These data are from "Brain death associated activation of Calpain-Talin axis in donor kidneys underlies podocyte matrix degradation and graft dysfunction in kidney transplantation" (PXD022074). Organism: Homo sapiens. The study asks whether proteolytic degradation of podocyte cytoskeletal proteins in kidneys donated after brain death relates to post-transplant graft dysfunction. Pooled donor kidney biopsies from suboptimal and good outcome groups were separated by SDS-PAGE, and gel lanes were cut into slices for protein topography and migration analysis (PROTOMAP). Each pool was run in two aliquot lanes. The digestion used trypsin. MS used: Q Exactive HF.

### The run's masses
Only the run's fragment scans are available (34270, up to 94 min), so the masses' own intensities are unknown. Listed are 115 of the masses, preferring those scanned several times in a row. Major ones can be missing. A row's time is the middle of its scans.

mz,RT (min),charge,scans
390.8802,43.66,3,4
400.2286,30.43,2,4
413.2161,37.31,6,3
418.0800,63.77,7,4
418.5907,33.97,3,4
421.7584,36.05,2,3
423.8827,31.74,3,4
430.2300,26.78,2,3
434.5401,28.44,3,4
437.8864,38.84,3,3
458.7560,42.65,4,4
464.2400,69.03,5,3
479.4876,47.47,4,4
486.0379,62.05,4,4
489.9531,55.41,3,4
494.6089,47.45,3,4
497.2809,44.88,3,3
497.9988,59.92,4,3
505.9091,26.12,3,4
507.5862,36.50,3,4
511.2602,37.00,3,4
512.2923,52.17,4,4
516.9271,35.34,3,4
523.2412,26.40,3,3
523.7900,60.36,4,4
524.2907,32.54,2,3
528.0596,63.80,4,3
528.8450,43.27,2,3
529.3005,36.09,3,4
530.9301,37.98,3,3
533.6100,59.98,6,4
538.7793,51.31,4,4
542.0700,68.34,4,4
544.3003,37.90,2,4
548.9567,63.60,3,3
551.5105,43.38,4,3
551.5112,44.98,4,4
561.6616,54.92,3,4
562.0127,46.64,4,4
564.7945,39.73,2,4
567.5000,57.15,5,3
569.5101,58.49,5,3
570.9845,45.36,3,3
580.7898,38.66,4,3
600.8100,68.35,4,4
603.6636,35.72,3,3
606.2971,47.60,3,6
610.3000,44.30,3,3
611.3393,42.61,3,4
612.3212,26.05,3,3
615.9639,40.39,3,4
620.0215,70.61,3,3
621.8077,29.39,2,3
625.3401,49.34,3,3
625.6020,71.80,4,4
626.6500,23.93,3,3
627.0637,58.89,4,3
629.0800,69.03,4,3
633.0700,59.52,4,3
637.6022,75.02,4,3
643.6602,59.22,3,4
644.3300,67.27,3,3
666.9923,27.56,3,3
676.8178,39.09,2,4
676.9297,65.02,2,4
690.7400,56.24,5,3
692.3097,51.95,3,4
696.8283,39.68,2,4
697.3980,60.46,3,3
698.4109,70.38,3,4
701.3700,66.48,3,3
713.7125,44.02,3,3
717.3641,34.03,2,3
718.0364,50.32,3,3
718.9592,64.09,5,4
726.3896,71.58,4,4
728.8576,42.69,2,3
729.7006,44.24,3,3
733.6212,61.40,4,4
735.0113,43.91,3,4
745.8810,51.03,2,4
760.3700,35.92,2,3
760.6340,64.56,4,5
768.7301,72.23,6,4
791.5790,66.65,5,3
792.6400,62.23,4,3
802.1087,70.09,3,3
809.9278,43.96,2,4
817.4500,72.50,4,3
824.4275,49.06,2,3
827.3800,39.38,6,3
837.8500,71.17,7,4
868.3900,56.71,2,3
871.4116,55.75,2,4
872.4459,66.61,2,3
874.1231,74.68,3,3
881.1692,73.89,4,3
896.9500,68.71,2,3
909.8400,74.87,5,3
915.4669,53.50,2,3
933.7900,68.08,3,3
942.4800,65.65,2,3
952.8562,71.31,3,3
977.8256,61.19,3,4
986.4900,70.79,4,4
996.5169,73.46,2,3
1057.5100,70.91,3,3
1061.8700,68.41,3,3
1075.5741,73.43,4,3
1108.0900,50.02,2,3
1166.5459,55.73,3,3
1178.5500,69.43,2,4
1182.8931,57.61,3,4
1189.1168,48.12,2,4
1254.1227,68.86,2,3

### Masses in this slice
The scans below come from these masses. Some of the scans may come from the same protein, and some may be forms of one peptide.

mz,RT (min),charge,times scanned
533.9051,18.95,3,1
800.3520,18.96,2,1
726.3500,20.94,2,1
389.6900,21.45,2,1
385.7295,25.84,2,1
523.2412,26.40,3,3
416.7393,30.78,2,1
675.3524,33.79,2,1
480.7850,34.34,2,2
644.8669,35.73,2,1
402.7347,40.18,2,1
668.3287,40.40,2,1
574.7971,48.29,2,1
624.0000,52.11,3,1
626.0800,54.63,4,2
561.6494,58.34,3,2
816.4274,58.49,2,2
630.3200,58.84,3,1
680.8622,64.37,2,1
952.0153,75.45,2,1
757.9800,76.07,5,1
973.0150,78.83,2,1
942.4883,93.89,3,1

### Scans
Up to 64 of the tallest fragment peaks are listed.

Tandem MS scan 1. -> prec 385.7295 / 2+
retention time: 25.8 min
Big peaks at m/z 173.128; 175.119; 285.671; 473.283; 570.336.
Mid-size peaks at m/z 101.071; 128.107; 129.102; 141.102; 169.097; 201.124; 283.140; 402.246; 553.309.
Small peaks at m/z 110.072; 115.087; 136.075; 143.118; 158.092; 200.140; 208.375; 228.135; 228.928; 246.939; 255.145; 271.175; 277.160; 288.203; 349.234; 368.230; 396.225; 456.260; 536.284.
Candidate: TVPANIR
ID confidence: near certain
Source protein: Glycine dehydrogenase (decarboxylating), mitochondrial (GLDC, P23378)
Fragment assignments: 173.13: a2; 570.34: y5; 473.28: y4; 285.67: y5^2; 175.12: y1; 402.25: y3; 201.12: b2; 141.10: internal PA-28; 283.14: internal PAN; 553.31: y5-17; 169.10: internal PA; 288.20: y2; 200.14: internal NI-28; 396.23: internal PANI; 158.09: y1-17; 456.26: y4-17; 228.14: internal NI; 277.16: y5-17^2; 271.18: y2-17

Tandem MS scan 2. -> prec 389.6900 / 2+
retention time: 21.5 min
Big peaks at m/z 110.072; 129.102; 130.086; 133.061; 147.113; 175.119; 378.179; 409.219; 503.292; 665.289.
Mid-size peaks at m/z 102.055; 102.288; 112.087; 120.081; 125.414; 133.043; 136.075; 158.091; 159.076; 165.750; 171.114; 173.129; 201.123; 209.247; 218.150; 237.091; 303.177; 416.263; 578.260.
Candidate: LSAEC(cam)AK
ID confidence: very likely
Source protein: Insulin-degrading enzyme (IDE, P14735)
Fragment assignments: 129.10: y1-18; 665.29: y6; 147.11: y1; 130.09: y1-17; 378.18: y3; 173.13: a2; 201.12: b2; 578.26: y5; 218.15: y2; 133.04: Imm-C(cam); 102.06: Imm-E

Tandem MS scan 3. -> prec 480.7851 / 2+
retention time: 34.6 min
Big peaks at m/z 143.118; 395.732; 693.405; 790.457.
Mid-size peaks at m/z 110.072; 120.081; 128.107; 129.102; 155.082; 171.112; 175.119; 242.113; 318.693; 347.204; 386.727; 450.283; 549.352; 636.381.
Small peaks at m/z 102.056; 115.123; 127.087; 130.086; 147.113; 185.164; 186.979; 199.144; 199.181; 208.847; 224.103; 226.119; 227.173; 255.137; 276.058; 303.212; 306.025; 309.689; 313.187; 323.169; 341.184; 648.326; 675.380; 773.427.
Candidate: GIPGSVFKR
ID confidence: near certain
Source protein: Glycine dehydrogenase (decarboxylating), mitochondrial (GLDC, P23378)
Fragment assignments: 395.73: y7^2; 693.41: y6; 143.12: a2; 790.46: y7; 175.12: y1; 636.38: y5; 386.73: y7-18^2; 155.08: internal PG; 450.28: y3; 549.35: y4; 347.20: y6^2; 242.11: internal PGS; 120.08: Imm-F; 171.11: b2; 318.69: y5^2; 127.09: internal PG-28; 303.21: y2; 309.69: y5-18^2; 773.43: y7-17; 341.18: internal PGSV; 224.10: internal PGS-18

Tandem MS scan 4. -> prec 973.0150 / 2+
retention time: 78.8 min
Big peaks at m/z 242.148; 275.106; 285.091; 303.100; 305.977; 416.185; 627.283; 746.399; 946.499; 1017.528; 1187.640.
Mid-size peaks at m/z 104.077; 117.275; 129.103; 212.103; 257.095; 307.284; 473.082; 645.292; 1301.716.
Candidate: (ac)-EMLQTLGLASIDELIEK
ID confidence: toss-up
Source protein: Glycine dehydrogenase (decarboxylating), mitochondrial (GLDC, P23378), if the peptide is right
Fragment assignments: 303.10: b2; 275.11: a2; 1187.64: y11; 946.50: y8; 416.19: b3; 627.28: b5-18; 746.40: y6; 285.09: b2-18; 242.15: internal LQ; 1017.53: y9; 645.29: b5; 129.10: y1-18

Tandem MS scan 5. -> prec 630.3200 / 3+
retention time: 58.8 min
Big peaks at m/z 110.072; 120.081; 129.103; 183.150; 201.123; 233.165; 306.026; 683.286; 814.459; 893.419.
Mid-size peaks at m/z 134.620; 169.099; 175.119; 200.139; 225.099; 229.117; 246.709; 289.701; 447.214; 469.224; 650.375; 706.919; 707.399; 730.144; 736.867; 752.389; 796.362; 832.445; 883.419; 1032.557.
Candidate: DISLVHSMIPLGSC(cam)TMK
ID confidence: very likely
Source protein: Glycine dehydrogenase (decarboxylating), mitochondrial (GLDC, P23378)
Fragment assignments: 201.12: a2; 893.42: y8; 683.29: y6; 110.07: Imm-H; 129.10: y1-18; 796.36: y7; 447.21: y8^2; 883.42: b8; 229.12: b2; 752.39: b7; 469.22: internal HSMI; 225.10: internal HS

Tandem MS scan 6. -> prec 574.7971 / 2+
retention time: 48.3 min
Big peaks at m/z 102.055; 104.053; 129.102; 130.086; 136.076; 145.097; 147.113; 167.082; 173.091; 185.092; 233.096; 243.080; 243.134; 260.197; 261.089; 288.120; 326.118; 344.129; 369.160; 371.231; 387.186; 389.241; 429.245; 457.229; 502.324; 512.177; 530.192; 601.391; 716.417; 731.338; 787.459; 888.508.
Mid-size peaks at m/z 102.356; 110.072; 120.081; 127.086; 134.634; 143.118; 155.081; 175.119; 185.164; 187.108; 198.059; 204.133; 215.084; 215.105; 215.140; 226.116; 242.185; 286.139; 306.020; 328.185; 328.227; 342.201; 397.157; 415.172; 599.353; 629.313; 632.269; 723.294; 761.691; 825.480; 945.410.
Candidate: EMTADVIELK
ID confidence: near certain
Source protein: Isoleucine--tRNA ligase, mitochondrial (IARS2, Q9NSE4)
Fragment assignments: 233.10: a2; 716.42: y6; 260.20: y2; 129.10: y1-18; 888.51: y8; 147.11: y1; 288.12: internal TAD; 371.23: y3-18; 502.32: y4; 787.46: y7; 344.13: b3-18; 601.39: y5; 389.24: y3; 243.13: internal IE; 145.10: internal TA-28; 243.08: b2-18; 457.23: internal DVIE; 530.19: b5-18; 387.19: internal TADV; 173.09: internal TA; 104.05: Imm-M; 130.09: y1-17; 102.06: a1; 261.09: b2; 187.11: internal DV-28; 328.19: internal DVI; 286.14: internal ADV; 342.20: internal VIE; 242.19: y2-18; 155.08: internal TA-18; 215.11: internal DV; 215.14: internal IE-28

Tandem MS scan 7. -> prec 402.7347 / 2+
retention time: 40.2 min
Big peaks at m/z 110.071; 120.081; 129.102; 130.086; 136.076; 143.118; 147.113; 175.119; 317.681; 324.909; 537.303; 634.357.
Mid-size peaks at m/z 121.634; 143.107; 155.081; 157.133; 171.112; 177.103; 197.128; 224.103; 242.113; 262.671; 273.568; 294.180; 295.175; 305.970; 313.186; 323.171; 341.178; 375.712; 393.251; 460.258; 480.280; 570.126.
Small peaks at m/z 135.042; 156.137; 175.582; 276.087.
Relative to scan 3, the neutral mass is about 156.10 Da lighter. Shared peaks include scan 3's b2. Shifted by that mass: that scan's y2 to 147.11 (y1 here), y3 to 294.18 (y2 here), y4 to 393.25 (y3 here), y5 to 480.28 (y4 here), y6 to 537.30 (y5 here).
Candidate: GIPGSVFK
ID confidence: near certain
Source protein: Glycine dehydrogenase (decarboxylating), mitochondrial (GLDC, P23378)
Fragment assignments: 143.12: a2; 317.68: y6^2; 129.10: y1-18; 120.08: Imm-F; 537.30: y5; 634.36: y6; 147.11: y1; 130.09: y1-17; 294.18: y2; 480.28: y4; 171.11: b2; 242.11: internal PGS; 224.10: internal PGS-18; 155.08: internal PG; 393.25: y3

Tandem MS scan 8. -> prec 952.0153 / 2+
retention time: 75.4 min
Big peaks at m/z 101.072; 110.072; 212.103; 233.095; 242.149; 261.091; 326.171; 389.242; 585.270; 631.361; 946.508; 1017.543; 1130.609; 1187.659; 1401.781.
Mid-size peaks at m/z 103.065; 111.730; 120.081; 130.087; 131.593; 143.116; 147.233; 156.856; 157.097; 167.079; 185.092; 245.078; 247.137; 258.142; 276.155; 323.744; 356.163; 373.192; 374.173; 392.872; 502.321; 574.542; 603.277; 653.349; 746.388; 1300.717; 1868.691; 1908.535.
Candidate: EMLQTLGLASIDELIEK
ID confidence: very likely
Source protein: Glycine dehydrogenase (decarboxylating), mitochondrial (GLDC, P23378)
Fragment assignments: 261.09: b2; 1187.66: y11; 242.15: internal LQ; 233.10: a2; 1017.54: y9; 946.51: y8; 1401.78: y13; 1130.61: y10; 631.36: y5; 585.27: b5-18; 389.24: y3; 101.07: Imm-Q; 502.32: y4; 258.14: y2-18; 746.39: y6; 245.08: internal DE; 373.19: internal MLQ; 1300.72: y12; 374.17: b3; 276.16: y2; 356.16: b3-18; 603.28: b5; 130.09: y1-17

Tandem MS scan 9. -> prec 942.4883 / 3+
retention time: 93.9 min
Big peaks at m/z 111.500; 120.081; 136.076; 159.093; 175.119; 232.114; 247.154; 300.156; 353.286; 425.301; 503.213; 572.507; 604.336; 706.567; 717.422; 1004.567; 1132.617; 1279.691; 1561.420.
Candidate: ADLYLEGKDQLGGWFQSSLLTSVAAR
ID confidence: very likely
Source protein: Isoleucine--tRNA ligase, mitochondrial (IARS2, Q9NSE4)
Fragment assignments: 1004.57: y10; 604.34: y6; 159.09: Imm-W; 717.42: y7; 1132.62: y11; 136.08: Imm-Y; 120.08: Imm-F; 300.16: b3; 1279.69: y12; 175.12: y1

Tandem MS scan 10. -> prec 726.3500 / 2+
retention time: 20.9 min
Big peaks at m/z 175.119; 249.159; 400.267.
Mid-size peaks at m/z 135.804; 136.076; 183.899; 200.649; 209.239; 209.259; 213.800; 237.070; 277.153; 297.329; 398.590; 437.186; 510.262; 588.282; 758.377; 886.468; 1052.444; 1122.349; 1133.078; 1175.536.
Candidate: LYC(cam)EKENDPKR
ID confidence: near certain
Source protein: Isoleucine--tRNA ligase, mitochondrial (IARS2, Q9NSE4)
Fragment assignments: 400.27: y3; 249.16: a2; 175.12: y1; 136.08: Imm-Y; 1175.54: y9; 758.38: y6; 1052.44: b8; 437.19: b3; 588.28: y9^2; 886.47: y7; 277.15: b2

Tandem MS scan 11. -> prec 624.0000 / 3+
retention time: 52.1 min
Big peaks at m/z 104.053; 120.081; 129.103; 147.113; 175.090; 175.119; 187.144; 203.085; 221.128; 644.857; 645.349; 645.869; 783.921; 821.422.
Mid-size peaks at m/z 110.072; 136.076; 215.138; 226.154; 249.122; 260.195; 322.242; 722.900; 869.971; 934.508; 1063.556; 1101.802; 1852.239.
Candidate: MATFEIDEKRFEIIK
ID confidence: near certain
Source protein: Insulin-degrading enzyme (IDE, P14735)
Fragment assignments: 129.10: y1-18; 187.14: y3^2; 645.87: y10^2; 175.09: a2; 120.08: Imm-F; 104.05: Imm-M; 221.13: internal TF-28; 147.11: y1; 783.92: y12^2; 203.09: b2; 869.97: y14^2; 260.20: y2; 249.12: internal TF

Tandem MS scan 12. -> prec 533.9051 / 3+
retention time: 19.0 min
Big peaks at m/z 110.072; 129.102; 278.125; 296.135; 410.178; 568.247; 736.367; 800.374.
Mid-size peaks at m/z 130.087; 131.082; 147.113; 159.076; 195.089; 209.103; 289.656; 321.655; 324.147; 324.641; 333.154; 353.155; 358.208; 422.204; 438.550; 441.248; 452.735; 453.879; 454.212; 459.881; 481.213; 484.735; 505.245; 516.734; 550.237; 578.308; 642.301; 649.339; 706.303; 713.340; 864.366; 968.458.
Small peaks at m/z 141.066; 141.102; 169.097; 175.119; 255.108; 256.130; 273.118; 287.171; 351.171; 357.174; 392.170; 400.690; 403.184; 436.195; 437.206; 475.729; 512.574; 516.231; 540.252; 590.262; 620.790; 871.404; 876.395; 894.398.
Candidate: SAHGTNPASAHM(ox)AGM(ox)K
ID confidence: near certain
Source protein: Glycine dehydrogenase (decarboxylating), mitochondrial (GLDC, P23378)
Fragment assignments: 110.07: Imm-H; 568.25: b6; 410.18: internal HGTN; 129.10: y1-18; 296.14: b3; 800.37: y8-64; 278.13: b3-18; 333.15: b7^2; 484.74: y10-64^2; 505.25: y5-64; 131.08: a2; 642.30: y6-64; 550.24: b6-18; 195.09: internal HG; 130.09: y1-17; 864.37: y8; 422.20: y4; 147.11: y1; 358.21: y4-64; 481.21: y14^3; 516.73: y10^2; 713.34: y7-64; 968.46: y10-64; 454.21: b5; 209.10: internal AH; 324.64: b7-17^2; 353.16: b4; 324.15: b7-18^2; 706.30: y6; 159.08: b2; 141.07: b2-18; 436.20: b5-18; 540.25: a6; 255.11: internal GTN-18; 871.40: y9-64; 876.40: b10-18; 141.10: internal PA-28; 351.17: y3; 287.17: y3-64; 273.12: internal GTN; 403.18: b9-18^2; 516.23: b11^2; 169.10: internal PA; 512.57: parent-64^3; 256.13: internal PAS; 894.40: b10

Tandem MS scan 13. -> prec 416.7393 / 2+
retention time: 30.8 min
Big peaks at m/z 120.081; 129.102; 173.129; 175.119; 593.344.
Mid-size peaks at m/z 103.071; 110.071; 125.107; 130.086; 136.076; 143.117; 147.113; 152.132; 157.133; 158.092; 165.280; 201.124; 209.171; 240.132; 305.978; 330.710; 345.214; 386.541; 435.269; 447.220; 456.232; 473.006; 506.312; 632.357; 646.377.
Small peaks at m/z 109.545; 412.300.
Candidate: (pyro)-QKSAFIR
ID confidence: very likely
Source protein: Isoleucine--tRNA ligase, mitochondrial (IARS2, Q9NSE4)
Fragment assignments: 593.34: y5; 175.12: y1; 120.08: Imm-F; 435.27: y3; 240.13: b2; 158.09: y1-17; 506.31: y4

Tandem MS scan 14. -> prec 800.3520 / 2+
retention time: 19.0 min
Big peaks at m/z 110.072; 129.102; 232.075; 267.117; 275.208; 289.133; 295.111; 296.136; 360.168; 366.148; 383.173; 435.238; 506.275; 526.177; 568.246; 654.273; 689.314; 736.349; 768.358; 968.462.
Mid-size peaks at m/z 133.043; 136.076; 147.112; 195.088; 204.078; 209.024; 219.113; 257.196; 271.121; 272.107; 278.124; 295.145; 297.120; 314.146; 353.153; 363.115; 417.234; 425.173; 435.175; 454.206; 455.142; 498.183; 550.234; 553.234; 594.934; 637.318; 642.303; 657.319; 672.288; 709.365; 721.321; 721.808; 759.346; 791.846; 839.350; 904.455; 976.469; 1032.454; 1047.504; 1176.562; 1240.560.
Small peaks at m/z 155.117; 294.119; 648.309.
Same neutral mass as scan 12, in a different charge state and at about the same time. Shared peaks include that scan's b3, b4, b5, b6 and y1.
Candidate: SAHGTNPASAHM(ox)AGM(ox)K
ID confidence: very likely
Source protein: Glycine dehydrogenase (decarboxylating), mitochondrial (GLDC, P23378)
Fragment assignments: 129.10: y1-18; 110.07: Imm-H; 768.36: parent-64^2; 296.14: b3; 736.35: b8; 968.46: y10-64; 568.25: b6; 278.12: b3-18; 550.23: b6-18; 1032.45: y10; 147.11: y1; 353.15: b4; 721.32: y14^2; 791.85: parent-17^2; 454.21: b5; 642.30: y6-64

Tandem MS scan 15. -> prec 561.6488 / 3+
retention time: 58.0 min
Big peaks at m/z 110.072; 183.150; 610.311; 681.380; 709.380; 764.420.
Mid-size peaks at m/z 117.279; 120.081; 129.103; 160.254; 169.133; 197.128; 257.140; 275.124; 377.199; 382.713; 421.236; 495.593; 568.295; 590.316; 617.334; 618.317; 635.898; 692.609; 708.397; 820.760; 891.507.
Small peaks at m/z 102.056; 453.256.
Candidate: (pyro)-QRVWGVPIPVFHHK
ID confidence: very likely
Source protein: Isoleucine--tRNA ligase, mitochondrial (IARS2, Q9NSE4)
Fragment assignments: 709.38: b6; 764.42: y6; 610.31: b5; 681.38: a6; 110.07: Imm-H; 129.10: y1-18; 382.71: y6^2; 618.32: internal PVFHH; 120.08: Imm-F; 197.13: internal VP; 708.40: y12^2; 169.13: internal VP-28; 568.30: y4; 275.12: internal HH; 421.24: y3

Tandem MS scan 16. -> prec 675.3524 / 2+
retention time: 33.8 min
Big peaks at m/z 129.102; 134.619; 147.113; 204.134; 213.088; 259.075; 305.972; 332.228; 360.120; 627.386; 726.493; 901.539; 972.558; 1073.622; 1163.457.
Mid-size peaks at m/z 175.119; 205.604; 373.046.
Candidate: EM(ox)TADVIELKGK
ID confidence: near certain
Source protein: Isoleucine--tRNA ligase, mitochondrial (IARS2, Q9NSE4)
Fragment assignments: 129.10: y1-18; 360.12: b3-18; 901.54: y8; 259.08: b2-18; 972.56: y9; 332.23: y3; 1073.62: y10; 204.13: y2; 213.09: b2-64; 147.11: y1

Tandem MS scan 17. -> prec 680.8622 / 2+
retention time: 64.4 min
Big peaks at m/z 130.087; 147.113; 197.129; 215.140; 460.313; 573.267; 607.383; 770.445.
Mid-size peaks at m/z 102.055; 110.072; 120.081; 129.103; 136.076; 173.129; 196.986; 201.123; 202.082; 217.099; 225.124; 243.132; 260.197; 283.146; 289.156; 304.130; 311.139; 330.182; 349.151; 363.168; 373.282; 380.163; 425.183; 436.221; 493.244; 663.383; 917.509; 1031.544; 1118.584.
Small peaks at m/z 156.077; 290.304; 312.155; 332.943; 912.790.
Candidate: ELSNFYFSIIK
ID confidence: near certain
Source protein: Isoleucine--tRNA ligase, mitochondrial (IARS2, Q9NSE4)
Fragment assignments: 215.14: a2; 770.45: y6; 147.11: y1; 607.38: y5; 460.31: y4; 130.09: y1-17; 573.27: b5-18; 260.20: y2; 136.08: Imm-Y; 129.10: y1-18; 225.12: b2-18; 202.08: internal SN; 311.14: internal FY; 917.51: y7; 120.08: Imm-F; 1031.54: y8; 373.28: y3; 283.15: internal FY-28; 102.06: a1; 349.15: internal SNF; 425.18: internal NFY; 1118.58: y9; 173.13: internal LS-28; 243.13: b2; 201.12: internal LS; 312.16: b3-18

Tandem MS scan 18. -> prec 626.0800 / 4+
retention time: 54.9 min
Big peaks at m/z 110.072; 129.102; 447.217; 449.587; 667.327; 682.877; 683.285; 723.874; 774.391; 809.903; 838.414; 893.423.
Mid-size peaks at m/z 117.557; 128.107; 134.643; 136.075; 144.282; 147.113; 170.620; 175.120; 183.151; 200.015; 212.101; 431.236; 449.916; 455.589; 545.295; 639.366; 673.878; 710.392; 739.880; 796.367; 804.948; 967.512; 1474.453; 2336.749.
Against scan 5, this peptide measures about 612.35 Da heavier. Recurring here: scan 5's y6, y7, y8 and y8^2.
Candidate: KLENKDISLVHSMIPLGSC(cam)TMK
ID confidence: very likely
Source protein: Glycine dehydrogenase (decarboxylating), mitochondrial (GLDC, P23378)
Fragment assignments: 893.42: y8; 683.29: y6; 110.07: Imm-H; 129.10: y1-18; 447.22: y8^2; 682.88: b12^2; 796.37: y7; 673.88: b12-18^2; 804.95: b14^2; 147.11: y1; 739.88: b13-17^2; 710.39: b6-18; 455.59: b12^3; 639.37: b11^2

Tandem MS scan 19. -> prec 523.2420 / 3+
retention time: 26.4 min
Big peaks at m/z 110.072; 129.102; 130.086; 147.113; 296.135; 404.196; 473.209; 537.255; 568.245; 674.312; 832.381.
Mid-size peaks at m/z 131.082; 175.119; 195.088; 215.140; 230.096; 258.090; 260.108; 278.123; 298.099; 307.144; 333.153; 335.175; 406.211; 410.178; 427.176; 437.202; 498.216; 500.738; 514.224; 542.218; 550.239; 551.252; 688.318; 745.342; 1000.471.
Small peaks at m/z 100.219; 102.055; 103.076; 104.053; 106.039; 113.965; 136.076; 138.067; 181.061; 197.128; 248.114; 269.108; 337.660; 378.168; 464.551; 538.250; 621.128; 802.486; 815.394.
Compared with scan 14, this peptide measures about 31.99 Da lighter. The peaks in common include scan 14's b3, b6 and y1. Shifted by that mass: scan 14's y10 to 1000.47.
Candidate: SAHGTNPASAHMAGMK
ID confidence: near certain
Source protein: Glycine dehydrogenase (decarboxylating), mitochondrial (GLDC, P23378)
Fragment assignments: 110.07: Imm-H; 568.25: b6; 129.10: y1-18; 832.38: y8; 147.11: y1; 130.09: y1-17; 537.26: y5; 296.14: b3; 674.31: y6; 550.24: b6-18; 410.18: internal HGTN; 278.12: b3-18; 406.21: y4; 745.34: y7; 500.74: y10^2; 1000.47: y10; 131.08: a2; 333.15: b7^2; 335.18: y3; 427.18: internal SAHM; 195.09: internal HG; 260.11: internal MAG; 337.66: y6^2; 104.05: Imm-M; 269.11: internal HM

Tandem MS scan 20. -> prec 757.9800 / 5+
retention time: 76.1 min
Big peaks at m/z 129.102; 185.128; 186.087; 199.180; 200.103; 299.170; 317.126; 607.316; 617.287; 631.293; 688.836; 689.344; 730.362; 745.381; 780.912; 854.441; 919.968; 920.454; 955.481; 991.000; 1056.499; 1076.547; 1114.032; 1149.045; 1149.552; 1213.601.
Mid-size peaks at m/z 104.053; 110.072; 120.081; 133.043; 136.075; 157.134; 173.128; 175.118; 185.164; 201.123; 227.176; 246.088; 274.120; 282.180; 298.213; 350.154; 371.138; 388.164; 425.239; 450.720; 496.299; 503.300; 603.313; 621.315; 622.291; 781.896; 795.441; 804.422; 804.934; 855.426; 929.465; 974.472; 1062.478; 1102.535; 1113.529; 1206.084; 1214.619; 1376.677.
Candidate: DKATSNIC(cam)TAQALLANMAAMFAIYHGSHGLEHIAR via the M+2 peak
ID confidence: very likely
Could also be: DKATSNIC(cam)TAQALLAN(deam)MAAMFAIYHGSHGLEHIAR via the M+1 peak - long shot
Source protein: Glycine dehydrogenase (decarboxylating), mitochondrial (GLDC, P23378)
Fragment assignments (first sequence): 955.48: y17^2; 991.00: y18^2; 854.44: y15^2; 780.91: y14^2; 1149.55: y21^2 13C; 919.97: y16^2; 1076.55: y10; 186.09: internal AN; 730.36: b7; 607.32: y11^2; 1149.05: y21^2; 1213.60: y11; 631.29: b12^2; 1056.50: y19^2; 745.38: y13^2; 299.17: internal LAN; 688.84: y12^2; 1114.03: y20^2 13C; 185.13: internal AL; 199.18: internal LL-28; 317.13: internal ANM; 617.29: b6; 200.10: internal AQ; 246.09: internal NM; 157.13: internal AL-28; 175.12: y1; 136.08: Imm-Y; 795.44: y7; 1113.53: y20^2; 133.04: Imm-C(cam); 110.07: Imm-H; 622.29: b12-18^2; 104.05: Imm-M; 496.30: y4; 388.16: internal NIC(cam); 1376.68: y12; 227.18: internal LL; 1062.48: b10; 120.08: Imm-F; 298.21: internal ALL; 274.12: internal IC(cam)

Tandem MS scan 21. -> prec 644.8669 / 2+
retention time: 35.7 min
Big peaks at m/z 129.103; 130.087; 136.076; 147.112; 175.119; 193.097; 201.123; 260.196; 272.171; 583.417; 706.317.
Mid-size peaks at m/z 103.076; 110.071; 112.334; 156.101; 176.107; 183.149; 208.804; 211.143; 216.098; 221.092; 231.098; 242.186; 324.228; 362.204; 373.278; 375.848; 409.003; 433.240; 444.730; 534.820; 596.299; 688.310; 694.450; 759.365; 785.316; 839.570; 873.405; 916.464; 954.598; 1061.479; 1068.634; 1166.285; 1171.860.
Candidate: GYNDKQPILLK
ID confidence: near certain
Source protein: Insulin-degrading enzyme (IDE, P14735)
Fragment assignments: 129.10: y1-18; 193.10: a2; 147.11: y1; 706.32: b6; 136.08: Imm-Y; 260.20: y2; 130.09: y1-17; 583.42: y5; 373.28: y3; 694.45: y6-17; 839.57: y7; 1068.63: y9; 534.82: y9^2; 324.23: internal PIL; 221.09: b2; 688.31: b6-18; 916.46: b8; 954.60: y8; 242.19: y2-18; 211.14: internal PI; 183.15: internal PI-28

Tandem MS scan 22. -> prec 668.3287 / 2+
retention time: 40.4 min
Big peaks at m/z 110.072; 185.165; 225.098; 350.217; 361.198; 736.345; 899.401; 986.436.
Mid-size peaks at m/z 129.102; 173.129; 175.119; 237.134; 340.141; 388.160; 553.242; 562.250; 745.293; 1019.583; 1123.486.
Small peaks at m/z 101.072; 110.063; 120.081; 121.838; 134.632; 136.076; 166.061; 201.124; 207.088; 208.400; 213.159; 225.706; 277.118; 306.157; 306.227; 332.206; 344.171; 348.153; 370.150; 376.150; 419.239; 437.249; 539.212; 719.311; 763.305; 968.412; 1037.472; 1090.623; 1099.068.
Candidate: LVHSYPYDWR
ID confidence: near certain
Source protein: Isoleucine--tRNA ligase, mitochondrial (IARS2, Q9NSE4)
Fragment assignments: 361.20: y2; 110.07: Imm-H; 986.44: y7; 736.35: y5; 899.40: y6; 225.10: internal HS; 350.22: b3; 185.17: a2; 562.25: y8^2; 553.24: y8-18^2; 175.12: y1; 1123.49: y8; 237.13: internal VH; 388.16: internal HSY; 344.17: y2-17; 332.21: b3-18; 348.15: internal SYP; 437.25: b4; 376.15: internal PYD; 370.15: internal HSY-18; 419.24: b4-18; 968.41: y7-18; 207.09: internal HS-18; 719.31: y5-17; 539.21: internal YPYD; 213.16: b2; 136.08: Imm-Y

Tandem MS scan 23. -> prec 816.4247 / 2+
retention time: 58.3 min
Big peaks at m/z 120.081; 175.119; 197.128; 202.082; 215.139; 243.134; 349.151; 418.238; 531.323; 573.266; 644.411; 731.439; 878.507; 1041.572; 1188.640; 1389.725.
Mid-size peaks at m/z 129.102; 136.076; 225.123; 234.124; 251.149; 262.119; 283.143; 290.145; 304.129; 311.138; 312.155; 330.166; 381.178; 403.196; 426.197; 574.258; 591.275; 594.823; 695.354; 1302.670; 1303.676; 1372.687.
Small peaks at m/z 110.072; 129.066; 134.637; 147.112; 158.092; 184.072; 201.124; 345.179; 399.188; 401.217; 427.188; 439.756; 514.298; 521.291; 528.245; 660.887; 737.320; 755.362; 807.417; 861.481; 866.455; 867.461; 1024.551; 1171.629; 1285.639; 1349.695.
Against scan 17, this peptide measures about 271.12 Da heavier. Shared peaks include scan 17's b2. Shifted by that mass: scan 17's y1 to 418.24 (y3 here), y2 to 531.32 (y4 here), y3 to 644.41 (y5 here), y4 to 731.44 (y6 here), y5 to 878.51 (y7 here).
Candidate: ELSNFYFSIIKDR
ID confidence: near certain
Source protein: Isoleucine--tRNA ligase, mitochondrial (IARS2, Q9NSE4)
Fragment assignments: 1041.57: y8; 878.51: y7; 215.14: a2; 731.44: y6; 175.12: y1; 202.08: internal SN; 1188.64: y9; 243.13: b2; 531.32: y4; 573.27: b5-18; 349.15: internal SNF; 1389.73: y11; 120.08: Imm-F; 418.24: y3; 644.41: y5; 426.20: b4-18; 136.08: Imm-Y; 290.15: y2; 225.12: b2-18; 312.16: b3-18; 1303.68: y10 13C; 695.35: y11^2; 234.12: internal NF-28; 1372.69: y11-17; 1302.67: y10; 591.28: b5; 283.14: internal FY-28; 262.12: internal NF; 311.14: internal FY; 330.17: b3; 574.26: b5-17; 594.82: y9^2; 184.07: internal SN-18; 737.32: b6-17; 514.30: y4-17; 1024.55: y8-17; 861.48: y7-17; 521.29: y8^2; 427.19: b4-17; 807.42: parent-18^2; 158.09: y1-17; 439.76: y7^2; 1285.64: y10-17; 1171.63: y9-17; 201.12: internal LS; 401.22: y3-17

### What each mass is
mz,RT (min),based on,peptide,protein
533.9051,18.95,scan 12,SAHGTNPASAHM(ox)AGM(ox)K,GLDC
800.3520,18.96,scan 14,SAHGTNPASAHM(ox)AGM(ox)K,GLDC
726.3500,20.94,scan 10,LYC(cam)EKENDPKR,IARS2
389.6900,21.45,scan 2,LSAEC(cam)AK,IDE
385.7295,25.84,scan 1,TVPANIR,GLDC
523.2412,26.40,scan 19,SAHGTNPASAHMAGMK,GLDC
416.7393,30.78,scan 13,(pyro)-QKSAFIR,IARS2
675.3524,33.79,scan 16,EM(ox)TADVIELKGK,IARS2
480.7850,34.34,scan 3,GIPGSVFKR,GLDC
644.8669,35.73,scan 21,GYNDKQPILLK,IDE
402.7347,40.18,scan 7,GIPGSVFK,GLDC
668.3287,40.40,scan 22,LVHSYPYDWR,IARS2
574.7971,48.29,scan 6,EMTADVIELK,IARS2
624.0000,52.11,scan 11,MATFEIDEKRFEIIK,IDE
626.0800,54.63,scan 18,KLENKDISLVHSMIPLGSC(cam)TMK,GLDC
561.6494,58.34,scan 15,(pyro)-QRVWGVPIPVFHHK,IARS2
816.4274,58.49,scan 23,ELSNFYFSIIKDR,IARS2
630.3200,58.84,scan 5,DISLVHSMIPLGSC(cam)TMK,GLDC
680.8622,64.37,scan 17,ELSNFYFSIIK,IARS2
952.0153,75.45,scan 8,EMLQTLGLASIDELIEK,GLDC
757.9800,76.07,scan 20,DKATSNIC(cam)TAQALLANMAAMFAIYHGSHGLEHIAR via the M+2 peak,GLDC
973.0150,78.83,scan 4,(ac)-EMLQTLGLASIDELIEK (only a guess),"GLDC, if the peptide is right"
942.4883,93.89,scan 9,ADLYLEGKDQLGGWFQSSLLTSVAAR,IARS2

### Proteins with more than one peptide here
- Scans 1, 3, 5, 7, 8, 12, 14, 18, 19 and 20: 8 peptides of Glycine dehydrogenase (decarboxylating), mitochondrial (GLDC, P23378). These scans cover residues 77-100, 375-409, 507-515, 540-561 and 649-664 of its 1020 residues. Scan 4 may belong here too.
- Scans 2, 11 and 21: 3 peptides of Insulin-degrading enzyme (IDE, P14735). These scans cover residues 633-643, 649-663 and 900-906 of its 1019 residues.
- Scans 6, 9, 10, 13, 15, 16, 17, 22 and 23: 9 peptides of Isoleucine--tRNA ligase, mitochondrial (IARS2, Q9NSE4). These scans cover residues 195-201, 459-468, 525-538, 618-643, 793-816 and 948-959 of its 1012 residues.